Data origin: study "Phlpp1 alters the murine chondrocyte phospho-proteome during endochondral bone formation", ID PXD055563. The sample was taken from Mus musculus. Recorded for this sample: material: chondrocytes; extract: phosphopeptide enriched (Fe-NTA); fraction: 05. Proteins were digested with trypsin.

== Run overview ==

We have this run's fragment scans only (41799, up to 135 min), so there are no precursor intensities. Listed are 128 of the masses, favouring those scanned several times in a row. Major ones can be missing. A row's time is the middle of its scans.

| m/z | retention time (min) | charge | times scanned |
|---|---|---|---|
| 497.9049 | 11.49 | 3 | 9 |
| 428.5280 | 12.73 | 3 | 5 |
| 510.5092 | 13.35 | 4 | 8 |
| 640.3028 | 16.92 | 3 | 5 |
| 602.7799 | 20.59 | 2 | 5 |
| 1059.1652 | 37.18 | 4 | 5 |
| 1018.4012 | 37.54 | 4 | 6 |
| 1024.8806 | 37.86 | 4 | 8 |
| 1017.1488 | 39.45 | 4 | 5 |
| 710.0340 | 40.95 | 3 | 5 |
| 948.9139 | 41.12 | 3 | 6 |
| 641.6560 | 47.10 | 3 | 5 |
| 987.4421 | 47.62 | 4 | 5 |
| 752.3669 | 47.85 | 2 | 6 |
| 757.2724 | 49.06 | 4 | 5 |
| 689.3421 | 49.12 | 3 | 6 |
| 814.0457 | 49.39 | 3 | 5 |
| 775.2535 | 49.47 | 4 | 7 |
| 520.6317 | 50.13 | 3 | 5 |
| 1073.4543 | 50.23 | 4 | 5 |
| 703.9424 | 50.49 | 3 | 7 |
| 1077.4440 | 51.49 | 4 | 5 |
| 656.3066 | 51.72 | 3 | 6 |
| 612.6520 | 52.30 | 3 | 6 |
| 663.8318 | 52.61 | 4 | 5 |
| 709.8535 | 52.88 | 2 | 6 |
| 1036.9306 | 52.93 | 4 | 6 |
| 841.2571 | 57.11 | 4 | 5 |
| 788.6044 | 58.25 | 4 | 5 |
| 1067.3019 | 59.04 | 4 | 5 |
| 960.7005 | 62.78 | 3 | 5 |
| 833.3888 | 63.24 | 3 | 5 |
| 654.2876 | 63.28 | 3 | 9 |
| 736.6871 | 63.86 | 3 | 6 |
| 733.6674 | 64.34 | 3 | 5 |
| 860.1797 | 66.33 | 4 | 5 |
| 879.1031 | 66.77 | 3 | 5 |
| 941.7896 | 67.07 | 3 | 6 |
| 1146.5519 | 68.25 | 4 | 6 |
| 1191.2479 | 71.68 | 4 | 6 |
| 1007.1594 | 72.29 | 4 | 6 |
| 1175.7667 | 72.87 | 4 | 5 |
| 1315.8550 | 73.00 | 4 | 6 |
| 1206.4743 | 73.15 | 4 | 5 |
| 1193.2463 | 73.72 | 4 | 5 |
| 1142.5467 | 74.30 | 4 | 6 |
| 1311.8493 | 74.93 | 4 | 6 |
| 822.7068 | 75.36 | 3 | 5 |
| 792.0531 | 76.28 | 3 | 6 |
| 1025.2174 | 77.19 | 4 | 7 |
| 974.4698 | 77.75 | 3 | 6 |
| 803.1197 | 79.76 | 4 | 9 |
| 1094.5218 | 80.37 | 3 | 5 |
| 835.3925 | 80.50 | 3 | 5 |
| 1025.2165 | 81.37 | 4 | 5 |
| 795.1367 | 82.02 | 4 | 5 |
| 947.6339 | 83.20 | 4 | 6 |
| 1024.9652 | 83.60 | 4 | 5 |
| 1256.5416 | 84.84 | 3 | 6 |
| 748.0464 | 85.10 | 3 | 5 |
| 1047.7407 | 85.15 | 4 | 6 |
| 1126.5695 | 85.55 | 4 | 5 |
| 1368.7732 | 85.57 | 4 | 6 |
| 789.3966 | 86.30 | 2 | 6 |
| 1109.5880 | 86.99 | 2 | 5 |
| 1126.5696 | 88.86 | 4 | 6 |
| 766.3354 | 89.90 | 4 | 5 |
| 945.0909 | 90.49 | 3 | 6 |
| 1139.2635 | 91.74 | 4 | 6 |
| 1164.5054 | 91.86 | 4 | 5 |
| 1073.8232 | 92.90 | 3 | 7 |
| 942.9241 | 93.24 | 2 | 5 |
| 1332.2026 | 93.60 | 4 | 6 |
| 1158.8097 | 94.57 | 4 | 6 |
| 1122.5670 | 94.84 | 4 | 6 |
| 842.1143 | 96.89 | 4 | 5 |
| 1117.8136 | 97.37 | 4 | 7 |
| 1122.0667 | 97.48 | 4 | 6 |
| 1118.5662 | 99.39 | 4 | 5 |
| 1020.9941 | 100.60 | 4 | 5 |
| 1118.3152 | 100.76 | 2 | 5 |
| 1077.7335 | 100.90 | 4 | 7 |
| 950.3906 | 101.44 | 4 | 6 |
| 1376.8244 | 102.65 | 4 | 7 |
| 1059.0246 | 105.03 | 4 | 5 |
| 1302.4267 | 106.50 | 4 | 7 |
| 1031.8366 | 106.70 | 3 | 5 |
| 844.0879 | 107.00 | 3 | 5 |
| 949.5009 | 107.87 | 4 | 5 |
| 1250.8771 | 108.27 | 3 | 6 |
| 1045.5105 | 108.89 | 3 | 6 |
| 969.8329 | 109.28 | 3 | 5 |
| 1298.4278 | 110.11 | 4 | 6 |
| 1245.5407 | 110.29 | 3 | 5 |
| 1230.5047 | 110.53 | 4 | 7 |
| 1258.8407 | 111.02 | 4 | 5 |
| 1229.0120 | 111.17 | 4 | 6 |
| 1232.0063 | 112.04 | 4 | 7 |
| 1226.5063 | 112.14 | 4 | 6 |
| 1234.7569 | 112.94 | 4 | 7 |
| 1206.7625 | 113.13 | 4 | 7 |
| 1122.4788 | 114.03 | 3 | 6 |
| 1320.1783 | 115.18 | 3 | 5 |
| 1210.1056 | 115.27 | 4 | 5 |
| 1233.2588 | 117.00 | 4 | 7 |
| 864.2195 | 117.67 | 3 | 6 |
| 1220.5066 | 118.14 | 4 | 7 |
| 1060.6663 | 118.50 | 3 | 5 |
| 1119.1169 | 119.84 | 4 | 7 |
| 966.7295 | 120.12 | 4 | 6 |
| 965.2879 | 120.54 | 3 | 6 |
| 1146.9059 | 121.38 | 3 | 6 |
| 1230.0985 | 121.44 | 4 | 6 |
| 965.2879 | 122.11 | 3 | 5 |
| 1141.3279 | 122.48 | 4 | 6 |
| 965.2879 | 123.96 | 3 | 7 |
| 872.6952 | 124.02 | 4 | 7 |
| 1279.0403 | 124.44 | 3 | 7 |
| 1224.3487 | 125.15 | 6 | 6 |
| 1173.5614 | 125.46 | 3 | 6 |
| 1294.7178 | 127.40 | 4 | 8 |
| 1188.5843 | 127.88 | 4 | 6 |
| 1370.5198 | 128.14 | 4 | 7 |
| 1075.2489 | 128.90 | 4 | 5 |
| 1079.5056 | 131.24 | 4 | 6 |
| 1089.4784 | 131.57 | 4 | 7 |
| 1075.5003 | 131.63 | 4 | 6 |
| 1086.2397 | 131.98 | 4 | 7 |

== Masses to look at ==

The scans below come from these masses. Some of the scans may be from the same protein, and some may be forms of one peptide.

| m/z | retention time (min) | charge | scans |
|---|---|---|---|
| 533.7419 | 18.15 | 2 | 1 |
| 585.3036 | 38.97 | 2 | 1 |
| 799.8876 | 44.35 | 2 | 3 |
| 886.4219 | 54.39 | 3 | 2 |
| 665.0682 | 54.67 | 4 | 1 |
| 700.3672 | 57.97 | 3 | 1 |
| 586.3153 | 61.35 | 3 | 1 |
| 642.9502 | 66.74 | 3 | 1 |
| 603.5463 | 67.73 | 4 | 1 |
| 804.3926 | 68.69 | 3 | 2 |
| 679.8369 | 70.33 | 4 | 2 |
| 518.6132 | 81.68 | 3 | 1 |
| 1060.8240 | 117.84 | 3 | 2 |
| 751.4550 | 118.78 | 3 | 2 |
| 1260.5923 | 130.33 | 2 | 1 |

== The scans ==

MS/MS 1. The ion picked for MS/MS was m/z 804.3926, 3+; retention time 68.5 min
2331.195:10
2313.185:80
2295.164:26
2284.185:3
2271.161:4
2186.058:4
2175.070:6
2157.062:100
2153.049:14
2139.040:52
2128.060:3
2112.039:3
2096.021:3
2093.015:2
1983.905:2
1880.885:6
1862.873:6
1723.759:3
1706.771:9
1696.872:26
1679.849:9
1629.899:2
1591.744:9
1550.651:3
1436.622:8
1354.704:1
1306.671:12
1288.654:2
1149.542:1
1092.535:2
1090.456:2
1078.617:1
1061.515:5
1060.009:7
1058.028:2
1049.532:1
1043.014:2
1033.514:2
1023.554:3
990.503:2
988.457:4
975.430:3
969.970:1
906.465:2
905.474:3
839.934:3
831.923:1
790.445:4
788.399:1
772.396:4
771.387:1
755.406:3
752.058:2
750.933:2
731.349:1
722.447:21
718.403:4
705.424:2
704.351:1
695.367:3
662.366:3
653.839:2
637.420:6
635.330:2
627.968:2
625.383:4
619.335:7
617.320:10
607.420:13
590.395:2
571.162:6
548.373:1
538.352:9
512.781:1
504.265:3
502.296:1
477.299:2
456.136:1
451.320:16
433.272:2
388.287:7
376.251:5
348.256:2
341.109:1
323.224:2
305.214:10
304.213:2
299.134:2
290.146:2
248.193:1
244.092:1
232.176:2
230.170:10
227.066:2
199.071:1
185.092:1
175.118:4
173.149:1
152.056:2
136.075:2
Best match: [+304.2071]-AGSDS[+79.9663]FRPGEWDDRK[+304.2071]
P(correct): 55%
Other possibilities: [+304.2071]-AGS[+79.9663]DSFRPGEWDDRK[+304.2071] - 40%
Source protein: Protein lifeguard 3 (Tmbim1, Q8BJZ3)
Ion assignments (first sequence): 722.45 (y3), 451.32 (y1), 607.42 (y2), 1306.67 (y8), 305.21 (whole tag), 617.32 (b4-H2O), 1591.74 (b12-H3PO4), 1706.77 (b13-H3PO4), 1862.87 (b14-H3PO4), 376.25 (b1), 1023.55 (y5), 504.27 (b7-H3PO4++), 839.93 (y11-H3PO4++), 348.26 (a1), 705.42 (y3-NH3), 433.27 (b2), 1288.65 (y8-H2O), 304.21 (y2++), 653.84 (y8++), 590.40 (y2-NH3), 635.33 (b4), 502.30 (b3-H2O), 704.35 (b5-H3PO4)

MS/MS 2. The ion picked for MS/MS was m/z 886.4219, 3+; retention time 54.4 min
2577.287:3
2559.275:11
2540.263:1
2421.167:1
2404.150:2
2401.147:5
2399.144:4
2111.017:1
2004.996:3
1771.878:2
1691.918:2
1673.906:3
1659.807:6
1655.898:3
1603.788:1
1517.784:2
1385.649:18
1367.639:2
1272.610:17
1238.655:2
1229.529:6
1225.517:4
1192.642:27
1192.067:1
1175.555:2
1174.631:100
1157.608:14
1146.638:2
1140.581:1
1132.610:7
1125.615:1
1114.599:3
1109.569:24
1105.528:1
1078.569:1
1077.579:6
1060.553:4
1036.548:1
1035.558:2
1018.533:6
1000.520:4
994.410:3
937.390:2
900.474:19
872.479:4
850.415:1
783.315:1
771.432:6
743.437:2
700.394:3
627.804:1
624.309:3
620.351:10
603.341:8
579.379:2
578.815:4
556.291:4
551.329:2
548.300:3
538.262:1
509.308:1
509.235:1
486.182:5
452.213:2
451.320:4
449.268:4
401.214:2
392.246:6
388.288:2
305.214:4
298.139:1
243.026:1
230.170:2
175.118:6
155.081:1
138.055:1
Best match: [+304.2071]-SGPGPAEPGSEDPPLSRS[+79.9663]PGPER
P(correct): 90%
Other possibilities: [+304.2071]-SGPGPAEPGSEDPPLS[+79.9663]RSPGPER - 10%
Source protein: Egl nine homolog 1 (Egln1, Q91YE3)
Ion assignments (first sequence): 1174.63 (y11-H3PO4), 900.47 (b7), 1385.65 (b12), 1272.61 (y11), 603.34 (b4), 1077.58 (y10-H3PO4), 175.12 (y1), 392.25 (b1), 1659.81 (y16-H3PO4), 771.43 (b6), 486.18 (int. PGSED), 449.27 (b2), 305.21 (whole tag), 872.48 (a7), 700.39 (b5), 2005.00 (b18-H3PO4), 624.31 (y6-H3PO4), 743.44 (a6), 1367.64 (b12-H2O), 551.33 (int. PPLSR), 452.21 (int. PGPAE), 401.21 (y3), 1175.56 (y10), 538.26 (y5-NH3), 298.14 (int. PAE), 155.08 (int. GP), 2111.02 (y21-H3PO4), 627.80 (y11-H2O++)

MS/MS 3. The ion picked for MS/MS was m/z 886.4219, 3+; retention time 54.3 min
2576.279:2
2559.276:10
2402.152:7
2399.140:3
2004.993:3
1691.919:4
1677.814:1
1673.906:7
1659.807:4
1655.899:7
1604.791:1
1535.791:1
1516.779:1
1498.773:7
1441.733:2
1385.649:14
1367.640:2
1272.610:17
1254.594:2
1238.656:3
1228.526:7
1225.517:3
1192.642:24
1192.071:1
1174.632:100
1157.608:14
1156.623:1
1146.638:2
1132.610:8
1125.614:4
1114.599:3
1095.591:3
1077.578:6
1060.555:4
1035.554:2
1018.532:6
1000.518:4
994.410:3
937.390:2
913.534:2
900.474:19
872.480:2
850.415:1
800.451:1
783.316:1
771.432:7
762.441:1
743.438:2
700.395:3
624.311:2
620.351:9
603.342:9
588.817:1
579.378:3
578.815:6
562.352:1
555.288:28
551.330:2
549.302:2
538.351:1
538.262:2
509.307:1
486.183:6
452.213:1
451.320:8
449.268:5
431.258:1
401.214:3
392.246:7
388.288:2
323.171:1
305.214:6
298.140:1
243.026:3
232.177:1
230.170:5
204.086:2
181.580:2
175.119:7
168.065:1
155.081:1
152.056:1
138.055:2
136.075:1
The same precursor as scan 2 and at about the same time. Recurring here: that scan's b4, b5, b6, b7, b12, y1, y3 and y11.
Best match: [+304.2071]-SGPGPAEPGSEDPPLSRS[+79.9663]PGPER
P(correct): 95%
Other possibilities: [+304.2071]-SGPGPAEPGSEDPPLS[+79.9663]RSPGPER - 5%
Source protein: Egl nine homolog 1 (Egln1, Q91YE3)
Ion assignments (first sequence): 1174.63 (y11-H3PO4), 555.29 (y5), 900.47 (b7), 1272.61 (y11), 1385.65 (b12), 603.34 (b4), 392.25 (b1), 175.12 (y1), 771.43 (b6), 1077.58 (y10-H3PO4), 486.18 (int. PGSED), 305.21 (whole tag), 449.27 (b2), 1659.81 (y16-H3PO4), 700.40 (b5), 2004.99 (b18-H3PO4), 401.21 (y3), 1367.64 (b12-H2O), 872.48 (a7), 743.44 (a6), 624.31 (y6-H3PO4), 1254.59 (y11-H2O), 538.26 (y5-NH3), 551.33 (int. PPLSR), 452.21 (int. PGPAE), 298.14 (int. PAE), 323.17 (int. PGPA), 155.08 (int. GP), 431.26 (b2-H2O)

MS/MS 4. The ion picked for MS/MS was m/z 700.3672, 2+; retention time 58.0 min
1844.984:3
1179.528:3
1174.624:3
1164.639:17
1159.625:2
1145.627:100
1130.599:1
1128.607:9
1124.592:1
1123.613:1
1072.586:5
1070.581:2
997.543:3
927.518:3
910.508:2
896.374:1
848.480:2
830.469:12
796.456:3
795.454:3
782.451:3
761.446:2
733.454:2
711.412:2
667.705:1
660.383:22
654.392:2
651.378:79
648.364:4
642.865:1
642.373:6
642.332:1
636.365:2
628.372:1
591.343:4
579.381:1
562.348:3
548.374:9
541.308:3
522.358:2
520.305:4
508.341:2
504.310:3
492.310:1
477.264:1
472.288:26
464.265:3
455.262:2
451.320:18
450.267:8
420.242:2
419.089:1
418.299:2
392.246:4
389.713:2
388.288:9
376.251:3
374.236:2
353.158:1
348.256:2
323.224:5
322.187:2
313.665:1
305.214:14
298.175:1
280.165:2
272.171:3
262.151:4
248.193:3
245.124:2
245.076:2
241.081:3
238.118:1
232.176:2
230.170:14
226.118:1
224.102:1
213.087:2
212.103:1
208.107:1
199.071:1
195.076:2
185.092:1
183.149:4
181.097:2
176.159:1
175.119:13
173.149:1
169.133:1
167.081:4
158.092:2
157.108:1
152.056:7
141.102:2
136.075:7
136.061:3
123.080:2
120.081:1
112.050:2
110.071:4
Best match: [+304.2071]-SQAGLS[+79.9663]PISR
P(correct): 99%
Source protein: Tubulin monoglutamylase TTLL4 (Ttll4, Q80UG8)
Ion assignments: 651.38 (precursor-H3PO4++), 472.29 (y4), 305.21 (whole tag), 175.12 (y1), 830.47 (b6-H3PO4), 262.15 (y2), 392.25 (b1), 648.36 (b4), 520.31 (b2), 591.34 (b3), 782.45 (y8-H3PO4), 927.52 (b7-H3PO4), 541.31 (y5-H3PO4), 910.51 (y9-H3PO4), 280.17 (int. PIS-H2O), 245.12 (y2-NH3), 761.45 (b5), 158.09 (y1-NH3), 711.41 (y7-H3PO4), 733.45 (a5), 455.26 (y4-NH3), 654.39 (y6-H3PO4), 492.31 (a2), 298.18 (int. PIS), 157.11 (y1-H2O)

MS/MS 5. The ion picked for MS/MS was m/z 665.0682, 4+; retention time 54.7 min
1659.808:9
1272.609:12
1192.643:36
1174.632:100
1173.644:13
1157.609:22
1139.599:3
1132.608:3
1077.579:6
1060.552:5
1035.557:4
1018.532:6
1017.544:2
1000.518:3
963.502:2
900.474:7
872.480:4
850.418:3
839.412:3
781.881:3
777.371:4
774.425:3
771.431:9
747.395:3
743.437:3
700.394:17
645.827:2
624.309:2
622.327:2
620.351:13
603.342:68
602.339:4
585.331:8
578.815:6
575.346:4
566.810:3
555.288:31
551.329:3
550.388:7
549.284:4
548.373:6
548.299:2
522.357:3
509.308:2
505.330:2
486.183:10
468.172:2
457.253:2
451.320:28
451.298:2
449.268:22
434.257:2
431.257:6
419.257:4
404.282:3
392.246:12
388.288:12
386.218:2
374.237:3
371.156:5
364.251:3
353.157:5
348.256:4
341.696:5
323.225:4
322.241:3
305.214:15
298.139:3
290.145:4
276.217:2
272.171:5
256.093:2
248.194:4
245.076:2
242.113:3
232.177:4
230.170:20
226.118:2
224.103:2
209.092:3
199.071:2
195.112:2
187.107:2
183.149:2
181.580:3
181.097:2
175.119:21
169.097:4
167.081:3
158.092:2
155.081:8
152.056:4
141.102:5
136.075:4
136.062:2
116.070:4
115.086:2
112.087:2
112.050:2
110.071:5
The same neutral mass as scan 2, in a different charge state and at about the same time. The peaks in common include that scan's b1, b2, b4, b5, b6, b7, y1 and y11.
Best match: [+304.2071]-SGPGPAEPGSEDPPLSRS[+79.9663]PGPER
P(correct): 90%
Other possibilities: [+304.2071]-SGPGPAEPGSEDPPLS[+79.9663]RSPGPER - 5%
Source protein: Egl nine homolog 1 (Egln1, Q91YE3)
Ion assignments (first sequence): 1174.63 (y11-H3PO4), 603.34 (b4), 555.29 (y5), 449.27 (b2), 175.12 (y1), 700.39 (b5), 305.21 (whole tag), 392.25 (b1), 1272.61 (y11), 486.18 (int. PGSED), 1659.81 (y16-H3PO4), 771.43 (b6), 585.33 (b4-H2O), 155.08 (int. GP), 900.47 (b7), 431.26 (b2-H2O), 1077.58 (y10-H3PO4), 141.10 (int. PA-CO), 371.16 (int. EPGS), 872.48 (a7), 169.10 (int. PA), 575.35 (a4), 743.44 (a6), 551.33 (int. PPLSR), 242.11 (int. PGS), 298.14 (int. PAE), 364.25 (a1), 781.88 (y15-H3PO4++), 226.12 (int. GPA), 112.09 (imm R-NH3), 624.31 (y6-H3PO4), 195.11 (int. PP), 158.09 (y1-NH3), 245.08 (int. ED), 224.10 (int. PGS-H2O)

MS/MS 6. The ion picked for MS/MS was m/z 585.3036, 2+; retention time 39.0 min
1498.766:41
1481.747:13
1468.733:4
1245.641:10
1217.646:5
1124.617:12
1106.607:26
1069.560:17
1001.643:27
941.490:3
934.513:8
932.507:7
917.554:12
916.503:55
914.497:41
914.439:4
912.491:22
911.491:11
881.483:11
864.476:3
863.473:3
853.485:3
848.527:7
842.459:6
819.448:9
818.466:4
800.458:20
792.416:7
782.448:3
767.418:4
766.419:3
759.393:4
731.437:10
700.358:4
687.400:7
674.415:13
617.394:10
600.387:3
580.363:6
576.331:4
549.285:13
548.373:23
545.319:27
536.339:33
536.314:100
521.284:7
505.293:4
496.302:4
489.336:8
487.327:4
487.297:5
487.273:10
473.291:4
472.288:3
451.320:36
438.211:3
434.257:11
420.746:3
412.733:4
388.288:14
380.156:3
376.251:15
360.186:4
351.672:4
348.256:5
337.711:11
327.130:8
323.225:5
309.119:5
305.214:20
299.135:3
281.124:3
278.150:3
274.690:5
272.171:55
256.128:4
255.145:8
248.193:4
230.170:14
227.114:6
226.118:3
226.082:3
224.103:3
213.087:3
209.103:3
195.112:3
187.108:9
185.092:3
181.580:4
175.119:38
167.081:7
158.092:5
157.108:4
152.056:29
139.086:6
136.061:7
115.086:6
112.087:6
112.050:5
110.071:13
Best match: [+304.2071]-ALQNS[+79.9663]PR
P(correct): 99%
Source protein: Transcriptional regulator ERG (Erg, P81270)
Ion assignments: 536.31 (precursor-H3PO4++), 272.17 (y2), 175.12 (y1), 305.21 (whole tag), 800.46 (b5-H3PO4), 376.25 (b1), 617.39 (b3), 731.44 (b4), 489.34 (b2), 255.15 (y2-NH3), 112.09 (imm R-NH3), 348.26 (a1), 158.09 (y1-NH3), 157.11 (y1-H2O)

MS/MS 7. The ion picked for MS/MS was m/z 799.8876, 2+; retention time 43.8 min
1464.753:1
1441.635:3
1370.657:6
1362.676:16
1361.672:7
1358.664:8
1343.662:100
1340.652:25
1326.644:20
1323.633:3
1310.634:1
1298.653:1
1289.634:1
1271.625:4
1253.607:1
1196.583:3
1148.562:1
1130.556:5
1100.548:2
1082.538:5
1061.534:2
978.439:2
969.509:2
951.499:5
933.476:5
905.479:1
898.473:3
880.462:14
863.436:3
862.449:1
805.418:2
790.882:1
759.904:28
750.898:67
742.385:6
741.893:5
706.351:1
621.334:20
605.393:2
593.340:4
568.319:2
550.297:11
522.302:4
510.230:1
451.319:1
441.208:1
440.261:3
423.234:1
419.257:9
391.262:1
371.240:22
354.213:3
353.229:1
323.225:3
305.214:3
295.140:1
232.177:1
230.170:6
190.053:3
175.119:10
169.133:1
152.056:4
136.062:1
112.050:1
Best match: [+304.2071]-NMAPSQQS[+79.9663]PVR
P(correct): 99%
Source protein: Abl interactor 2 (Abi2, P62484)
Ion assignments: 750.90 (precursor-H3PO4++), 371.24 (y3), 621.33 (b3), 880.46 (y8-H3PO4), 550.30 (b2), 175.12 (y1), 419.26 (b1), 1082.54 (y10-H3PO4), 1130.56 (b8-H3PO4), 951.50 (y9-H3PO4), 933.48 (b6), 522.30 (a2), 593.34 (a3), 354.21 (y3-NH3), 440.26 (y4-H3PO4), 305.21 (whole tag), 805.42 (b5), 1061.53 (b7), 978.44 (y8), 568.32 (y5-H3PO4), 905.48 (a6), 441.21 (int. PSQQ), 391.26 (a1), 353.23 (y3-H2O), 790.88 (precursor-H2O++)

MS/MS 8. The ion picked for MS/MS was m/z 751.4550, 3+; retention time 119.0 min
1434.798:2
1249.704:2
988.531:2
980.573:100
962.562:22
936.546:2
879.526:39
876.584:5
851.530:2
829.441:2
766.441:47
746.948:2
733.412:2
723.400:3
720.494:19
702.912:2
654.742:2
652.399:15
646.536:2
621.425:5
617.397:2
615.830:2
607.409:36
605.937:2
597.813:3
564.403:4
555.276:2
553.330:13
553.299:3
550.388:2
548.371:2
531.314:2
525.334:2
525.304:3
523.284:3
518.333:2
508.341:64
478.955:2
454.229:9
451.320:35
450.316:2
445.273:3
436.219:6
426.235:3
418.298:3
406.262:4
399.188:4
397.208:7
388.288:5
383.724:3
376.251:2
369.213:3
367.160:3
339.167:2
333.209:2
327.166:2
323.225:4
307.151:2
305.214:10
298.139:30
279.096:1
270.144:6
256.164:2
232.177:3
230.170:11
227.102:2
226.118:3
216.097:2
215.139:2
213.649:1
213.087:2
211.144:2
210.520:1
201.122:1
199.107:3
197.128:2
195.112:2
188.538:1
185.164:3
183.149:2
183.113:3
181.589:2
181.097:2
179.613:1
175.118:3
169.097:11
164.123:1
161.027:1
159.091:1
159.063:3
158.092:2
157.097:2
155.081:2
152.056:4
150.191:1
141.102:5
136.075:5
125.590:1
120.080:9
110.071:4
Best match: no confident match

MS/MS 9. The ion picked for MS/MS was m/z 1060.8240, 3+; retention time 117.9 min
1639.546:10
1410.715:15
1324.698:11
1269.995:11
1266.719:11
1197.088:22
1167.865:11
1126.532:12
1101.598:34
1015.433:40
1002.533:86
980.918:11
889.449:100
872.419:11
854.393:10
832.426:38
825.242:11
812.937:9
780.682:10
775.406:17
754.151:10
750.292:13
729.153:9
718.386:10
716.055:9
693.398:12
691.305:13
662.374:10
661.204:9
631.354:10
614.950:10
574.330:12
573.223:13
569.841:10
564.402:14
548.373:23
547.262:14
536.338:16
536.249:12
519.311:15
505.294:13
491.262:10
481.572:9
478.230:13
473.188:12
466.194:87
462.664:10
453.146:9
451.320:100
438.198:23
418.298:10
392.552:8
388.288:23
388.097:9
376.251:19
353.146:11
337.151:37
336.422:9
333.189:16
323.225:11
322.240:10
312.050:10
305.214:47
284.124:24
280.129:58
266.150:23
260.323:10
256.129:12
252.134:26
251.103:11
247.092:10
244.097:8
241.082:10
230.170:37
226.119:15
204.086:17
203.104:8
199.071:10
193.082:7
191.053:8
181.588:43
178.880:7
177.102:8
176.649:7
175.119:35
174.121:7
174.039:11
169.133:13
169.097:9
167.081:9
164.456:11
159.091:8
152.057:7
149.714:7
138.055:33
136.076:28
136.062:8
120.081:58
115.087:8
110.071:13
Best match: [+42.0106]-AS[+79.9663]PGEPQPPAPDTSSFDYLVIGGGSGGLASAR
P(correct): 90%
Source protein: Glutathione reductase, mitochondrial (Gsr, P47791)
Ion assignments: 889.45 (y11), 466.19 (b5-H3PO4), 1002.53 (y12), 280.13 (b3-H3PO4), 120.08 (imm F), 832.43 (y10), 337.15 (b4-H3PO4), 175.12 (y1), 1101.60 (y13), 136.08 (imm Y), 284.12 (int. PGE), 266.15 (int. PPA), 775.41 (y9), 333.19 (y3), 691.31 (b7-H3PO4), 478.23 (int. PPAPD), 574.33 (y6), 872.42 (y11-NH3), 491.26 (int. PQPPA), 631.35 (y7), 718.39 (y8)

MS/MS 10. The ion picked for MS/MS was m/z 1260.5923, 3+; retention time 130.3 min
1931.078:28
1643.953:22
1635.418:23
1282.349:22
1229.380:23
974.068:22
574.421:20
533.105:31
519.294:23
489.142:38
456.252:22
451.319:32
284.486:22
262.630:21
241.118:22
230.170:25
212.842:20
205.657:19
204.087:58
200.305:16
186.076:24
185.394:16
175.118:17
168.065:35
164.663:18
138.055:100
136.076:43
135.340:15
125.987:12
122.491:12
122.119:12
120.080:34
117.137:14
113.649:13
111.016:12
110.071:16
Best match: none found

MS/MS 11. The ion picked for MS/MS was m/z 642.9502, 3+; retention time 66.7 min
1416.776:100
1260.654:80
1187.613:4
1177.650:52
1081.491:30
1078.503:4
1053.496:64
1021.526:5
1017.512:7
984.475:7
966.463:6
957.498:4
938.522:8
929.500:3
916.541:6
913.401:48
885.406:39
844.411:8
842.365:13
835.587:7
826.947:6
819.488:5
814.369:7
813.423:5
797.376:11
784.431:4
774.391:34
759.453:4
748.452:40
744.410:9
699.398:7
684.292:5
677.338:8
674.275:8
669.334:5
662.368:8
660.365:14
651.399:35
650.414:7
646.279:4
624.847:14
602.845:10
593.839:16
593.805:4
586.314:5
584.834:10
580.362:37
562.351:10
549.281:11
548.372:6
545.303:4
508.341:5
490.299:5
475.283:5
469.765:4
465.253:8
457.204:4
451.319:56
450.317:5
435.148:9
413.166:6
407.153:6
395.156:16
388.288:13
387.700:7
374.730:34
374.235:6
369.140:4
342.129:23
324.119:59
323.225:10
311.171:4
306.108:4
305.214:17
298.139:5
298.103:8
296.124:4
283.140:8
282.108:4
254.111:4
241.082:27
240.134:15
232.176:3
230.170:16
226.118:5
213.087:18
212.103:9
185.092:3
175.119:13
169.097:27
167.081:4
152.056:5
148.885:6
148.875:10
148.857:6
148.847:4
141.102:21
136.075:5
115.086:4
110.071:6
Best match: [+304.2071]-GQS[+79.9663]TDS[+79.9663]LPQTIC[+57.0215]R
P(correct): 70%
Other possibilities: [+304.2071]-GQST[+79.9663]DS[+79.9663]LPQTIC[+57.0215]R - 20%
Source protein: FERM domain-containing protein 6 (Frmd6, Q8C0V9)
Ion assignments (first sequence): 774.39 (y6), 305.21 (whole tag), 660.37 (b4-H3PO4), 175.12 (y1), 549.28 (y4), 677.34 (y5), 387.70 (y6++), 490.30 (b2)

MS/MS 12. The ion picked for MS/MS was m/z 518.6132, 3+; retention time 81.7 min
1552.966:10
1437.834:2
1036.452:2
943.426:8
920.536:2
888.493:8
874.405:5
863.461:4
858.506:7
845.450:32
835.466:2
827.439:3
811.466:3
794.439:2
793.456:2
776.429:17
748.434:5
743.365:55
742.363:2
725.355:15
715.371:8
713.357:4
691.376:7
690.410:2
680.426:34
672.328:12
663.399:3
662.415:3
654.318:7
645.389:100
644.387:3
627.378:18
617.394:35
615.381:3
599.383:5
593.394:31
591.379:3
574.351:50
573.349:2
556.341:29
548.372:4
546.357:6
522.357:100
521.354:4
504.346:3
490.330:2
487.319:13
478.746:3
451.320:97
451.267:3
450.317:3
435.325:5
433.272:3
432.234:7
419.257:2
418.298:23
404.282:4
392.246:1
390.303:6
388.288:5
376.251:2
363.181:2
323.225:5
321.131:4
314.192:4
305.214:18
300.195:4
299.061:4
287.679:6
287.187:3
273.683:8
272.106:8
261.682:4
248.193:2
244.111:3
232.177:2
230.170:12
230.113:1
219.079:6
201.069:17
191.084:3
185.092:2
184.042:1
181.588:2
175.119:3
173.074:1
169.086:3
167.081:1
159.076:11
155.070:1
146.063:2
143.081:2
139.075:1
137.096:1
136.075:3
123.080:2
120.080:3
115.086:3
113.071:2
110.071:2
Best match: [+304.2071]-LS[+79.9663]SAMSAAK[+304.2071]
P(correct): 98%
Source protein: Malate dehydrogenase, cytoplasmic (Mdh1, P14152)
Ion assignments: 522.36 (y2), 645.39 (b4-H3PO4), 451.32 (y1), 743.37 (b4), 574.35 (b3-H3PO4), 680.43 (y4), 593.39 (y3), 418.30 (b1), 305.21 (whole tag), 201.07 (int. MS-H2O), 776.43 (b5-H3PO4), 725.36 (b4-H2O), 487.32 (b2-H3PO4), 672.33 (b3), 159.08 (int. SA), 943.43 (b6-H2O), 715.37 (a4), 654.32 (b3-H2O), 219.08 (int. MS), 390.30 (a1), 874.41 (b5), 863.46 (b6-H3PO4), 261.68 (y2++), 191.08 (int. MS-CO), 115.09 (int. AA-CO), 811.47 (y5), 662.42 (y4-H2O), 663.40 (y4-NH3), 504.35 (y2-H2O), 143.08 (int. AA), 793.46 (y5-H2O), 794.44 (y5-NH3), 230.11 (int. SAA)

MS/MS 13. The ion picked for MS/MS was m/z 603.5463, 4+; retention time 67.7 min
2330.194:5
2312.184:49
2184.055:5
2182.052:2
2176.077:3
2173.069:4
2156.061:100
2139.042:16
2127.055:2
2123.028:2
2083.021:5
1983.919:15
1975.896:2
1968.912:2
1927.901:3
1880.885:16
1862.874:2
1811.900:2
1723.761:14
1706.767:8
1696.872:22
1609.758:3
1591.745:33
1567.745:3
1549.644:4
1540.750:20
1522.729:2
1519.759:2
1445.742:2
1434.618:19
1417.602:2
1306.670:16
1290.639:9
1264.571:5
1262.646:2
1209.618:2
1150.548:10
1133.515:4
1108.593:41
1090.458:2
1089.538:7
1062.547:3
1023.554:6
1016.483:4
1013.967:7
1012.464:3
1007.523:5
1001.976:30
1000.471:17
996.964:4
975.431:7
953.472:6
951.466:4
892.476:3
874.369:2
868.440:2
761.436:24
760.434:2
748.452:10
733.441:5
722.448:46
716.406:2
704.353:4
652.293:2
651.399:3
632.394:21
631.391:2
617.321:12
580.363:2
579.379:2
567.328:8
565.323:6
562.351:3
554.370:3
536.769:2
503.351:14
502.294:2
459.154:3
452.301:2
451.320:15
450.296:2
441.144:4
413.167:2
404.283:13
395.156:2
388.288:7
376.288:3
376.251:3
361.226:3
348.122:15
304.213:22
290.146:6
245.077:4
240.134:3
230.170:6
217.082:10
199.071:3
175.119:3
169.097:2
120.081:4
Best match: [+304.2071]-AGS[+79.9663]DSFRPGEWDDRK[+304.2071]
P(correct): 90%
Other possibilities: [+304.2071]-AGSDS[+79.9663]FRPGEWDDRK[+304.2071] - 5%
Source protein: Protein lifeguard 3 (Tmbim1, Q8BJZ3)
Ion assignments (first sequence): 722.45 (y3), 1591.75 (b12-H3PO4), 1696.87 (y11), 304.21 (y2++), 1306.67 (y8), 451.32 (y1), 617.32 (b4-H3PO4), 1290.64 (b10-H3PO4), 1706.77 (b13-H3PO4), 1023.55 (y5), 1007.52 (b7-H3PO4), 120.08 (imm F), 704.35 (b5-H3PO4), 376.25 (b1), 1445.74 (y9-NH3), 1209.62 (y7), 1811.90 (y12), 1862.87 (b14-H3PO4), 502.29 (b3-H3PO4)

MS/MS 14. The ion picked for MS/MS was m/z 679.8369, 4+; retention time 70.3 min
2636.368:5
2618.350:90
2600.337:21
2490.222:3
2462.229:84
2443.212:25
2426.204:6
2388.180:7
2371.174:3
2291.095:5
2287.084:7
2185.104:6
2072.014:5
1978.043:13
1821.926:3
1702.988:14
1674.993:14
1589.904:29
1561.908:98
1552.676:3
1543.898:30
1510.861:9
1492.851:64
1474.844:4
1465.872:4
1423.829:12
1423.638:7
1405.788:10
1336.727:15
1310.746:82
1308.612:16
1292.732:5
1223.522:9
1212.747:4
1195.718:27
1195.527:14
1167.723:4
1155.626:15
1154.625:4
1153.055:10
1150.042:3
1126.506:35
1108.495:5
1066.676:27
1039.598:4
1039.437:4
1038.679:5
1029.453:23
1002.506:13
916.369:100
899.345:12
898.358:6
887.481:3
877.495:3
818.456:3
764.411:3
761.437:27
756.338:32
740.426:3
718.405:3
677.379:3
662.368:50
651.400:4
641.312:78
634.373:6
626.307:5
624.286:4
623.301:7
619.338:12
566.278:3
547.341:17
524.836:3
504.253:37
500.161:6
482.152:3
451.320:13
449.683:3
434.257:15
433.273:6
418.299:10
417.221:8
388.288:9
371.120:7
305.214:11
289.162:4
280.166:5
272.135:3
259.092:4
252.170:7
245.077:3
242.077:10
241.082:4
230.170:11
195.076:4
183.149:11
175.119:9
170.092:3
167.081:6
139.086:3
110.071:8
Best match: [+304.2071]-ELSK[+304.2071]EDLS[+79.9663]PIC[+57.0215]DHSQNR
P(correct): 99%
Source protein: Tyrosine-protein phosphatase non-receptor type 2 (Ptpn2, Q06180)
Ion assignments: 916.37 (y7), 1310.75 (b6), 641.31 (y5), 1492.85 (b8-H3PO4), 504.25 (y4), 1126.51 (y9), 756.34 (y6), 1589.90 (b9-H3PO4), 1066.68 (b4), 1195.72 (b5), 1029.45 (y8), 547.34 (b2), 1308.61 (y11-H3PO4), 434.26 (b1), 1702.99 (b10-H3PO4), 1195.53 (y10-H3PO4), 1978.04 (b12-H3PO4), 1423.83 (b7), 899.35 (y7-NH3), 305.21 (whole tag), 175.12 (y1), 417.22 (y3), 110.07 (imm H), 623.30 (y5-H2O), 1423.64 (y12-H3PO4), 2185.10 (y16-H3PO4), 634.37 (b3), 898.36 (y7-H2O), 1038.68 (a4), 1292.73 (b6-H2O), 1108.50 (y9-H2O), 2072.01 (y15-H3PO4), 1167.72 (a5), 624.29 (y5-NH3), 289.16 (y2), 245.08 (int. ED), 1552.68 (y13-H3PO4), 764.41 (int. SK[+304.2071]ED), 449.68 (y7-H2O++), 677.38 (int. K[+304.2071]ED), 524.84 (b4-H2O++), 272.14 (y2-NH3)

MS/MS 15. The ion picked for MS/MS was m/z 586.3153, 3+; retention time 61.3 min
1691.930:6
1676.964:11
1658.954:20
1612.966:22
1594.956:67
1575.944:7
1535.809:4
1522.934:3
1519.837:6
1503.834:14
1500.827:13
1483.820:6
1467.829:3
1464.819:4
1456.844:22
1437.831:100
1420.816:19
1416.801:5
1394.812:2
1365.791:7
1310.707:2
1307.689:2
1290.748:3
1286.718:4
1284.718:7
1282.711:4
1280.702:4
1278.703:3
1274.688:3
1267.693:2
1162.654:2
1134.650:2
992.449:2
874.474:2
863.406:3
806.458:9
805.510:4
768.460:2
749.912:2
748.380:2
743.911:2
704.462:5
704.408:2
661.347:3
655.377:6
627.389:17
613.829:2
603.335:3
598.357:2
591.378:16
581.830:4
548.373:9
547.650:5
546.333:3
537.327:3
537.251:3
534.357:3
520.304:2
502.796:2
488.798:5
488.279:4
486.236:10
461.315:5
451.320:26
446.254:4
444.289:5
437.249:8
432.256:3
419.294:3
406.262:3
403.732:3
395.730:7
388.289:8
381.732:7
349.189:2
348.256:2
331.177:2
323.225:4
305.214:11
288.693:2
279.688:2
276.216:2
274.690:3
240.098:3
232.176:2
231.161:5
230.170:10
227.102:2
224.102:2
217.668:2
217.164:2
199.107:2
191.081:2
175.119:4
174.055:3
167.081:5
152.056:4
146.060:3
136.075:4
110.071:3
Best match: [+304.2071]-RPS[+79.9663]YTLGM[+15.9949]K[+304.2071]
P(correct): 85%
Source protein: Signal-induced proliferation-associated 1-like protein 1 (Sipa1l1, Q8C0T5)
Ion assignments: 451.32 (y1), 627.39 (b3-H3PO4), 591.38 (y3-CH4SO), 305.21 (whole tag), 486.24 (b5-H2O++), 395.73 (b4-H3PO4++), 655.38 (y3), 704.46 (y4-CH4SO), 461.32 (b1), 231.16 (b1++), 136.08 (imm Y), 446.25 (b5-H3PO4++), 805.51 (y5-CH4SO), 534.36 (y2-CH4SO), 502.80 (b6-H3PO4++), 768.46 (y4), 598.36 (y2), 279.69 (b2++)

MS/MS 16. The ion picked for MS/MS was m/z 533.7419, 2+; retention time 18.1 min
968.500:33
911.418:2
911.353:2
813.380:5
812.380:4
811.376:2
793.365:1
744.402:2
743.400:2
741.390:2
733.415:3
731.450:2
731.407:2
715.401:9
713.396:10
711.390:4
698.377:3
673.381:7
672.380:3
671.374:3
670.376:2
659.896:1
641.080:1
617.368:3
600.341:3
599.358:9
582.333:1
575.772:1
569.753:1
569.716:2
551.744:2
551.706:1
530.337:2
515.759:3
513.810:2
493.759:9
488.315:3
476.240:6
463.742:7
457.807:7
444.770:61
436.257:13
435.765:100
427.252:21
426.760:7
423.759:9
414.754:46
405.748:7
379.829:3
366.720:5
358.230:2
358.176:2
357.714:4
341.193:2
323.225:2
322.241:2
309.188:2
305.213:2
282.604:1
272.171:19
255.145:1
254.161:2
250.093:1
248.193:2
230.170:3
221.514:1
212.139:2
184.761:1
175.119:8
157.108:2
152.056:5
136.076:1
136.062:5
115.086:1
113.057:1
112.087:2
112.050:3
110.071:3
Best match: no reliable match

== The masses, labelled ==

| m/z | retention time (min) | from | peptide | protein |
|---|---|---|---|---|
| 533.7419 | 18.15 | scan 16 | no label | - |
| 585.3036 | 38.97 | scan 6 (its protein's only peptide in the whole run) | [+304.2071]-ALQNS[+79.9663]PR | Erg (rests on one peptide) |
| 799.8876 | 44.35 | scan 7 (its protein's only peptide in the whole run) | [+304.2071]-NMAPSQQS[+79.9663]PVR | Abi2 (rests on one peptide) |
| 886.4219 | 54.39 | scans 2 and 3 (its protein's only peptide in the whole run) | [+304.2071]-SGPGPAEPGSEDPPLSRS[+79.9663]PGPER (site uncertain) | Egln1 (rests on one peptide) |
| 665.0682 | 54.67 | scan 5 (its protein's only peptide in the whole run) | [+304.2071]-SGPGPAEPGSEDPPLSRS[+79.9663]PGPER (site uncertain) | Egln1 (rests on one peptide) |
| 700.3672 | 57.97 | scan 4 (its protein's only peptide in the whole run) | [+304.2071]-SQAGLS[+79.9663]PISR | Ttll4 (rests on one peptide) |
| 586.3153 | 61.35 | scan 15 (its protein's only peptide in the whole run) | [+304.2071]-RPS[+79.9663]YTLGM[+15.9949]K[+304.2071] | Sipa1l1 (rests on one peptide) |
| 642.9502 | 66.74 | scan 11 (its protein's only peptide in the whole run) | [+304.2071]-GQS[+79.9663]TDS[+79.9663]LPQTIC[+57.0215]R (site uncertain) | Frmd6 (rests on one peptide) |
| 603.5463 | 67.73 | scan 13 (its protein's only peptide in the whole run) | [+304.2071]-AGS[+79.9663]DSFRPGEWDDRK[+304.2071] (site uncertain) | Tmbim1 (rests on one peptide) |
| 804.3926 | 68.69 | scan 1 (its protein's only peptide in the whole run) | [+304.2071]-AGSDS[+79.9663]FRPGEWDDRK[+304.2071] (site uncertain) | Tmbim1 (rests on one peptide) |
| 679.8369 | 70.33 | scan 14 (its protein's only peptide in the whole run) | [+304.2071]-ELSK[+304.2071]EDLS[+79.9663]PIC[+57.0215]DHSQNR | Ptpn2 (rests on one peptide) |
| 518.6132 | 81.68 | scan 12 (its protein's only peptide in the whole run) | [+304.2071]-LS[+79.9663]SAMSAAK[+304.2071] | Mdh1 (rests on one peptide) |
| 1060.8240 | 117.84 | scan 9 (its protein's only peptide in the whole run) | [+42.0106]-AS[+79.9663]PGEPQPPAPDTSSFDYLVIGGGSGGLASAR | Gsr (rests on one peptide) |
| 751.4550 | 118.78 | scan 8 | no label | - |
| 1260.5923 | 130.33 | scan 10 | no label | - |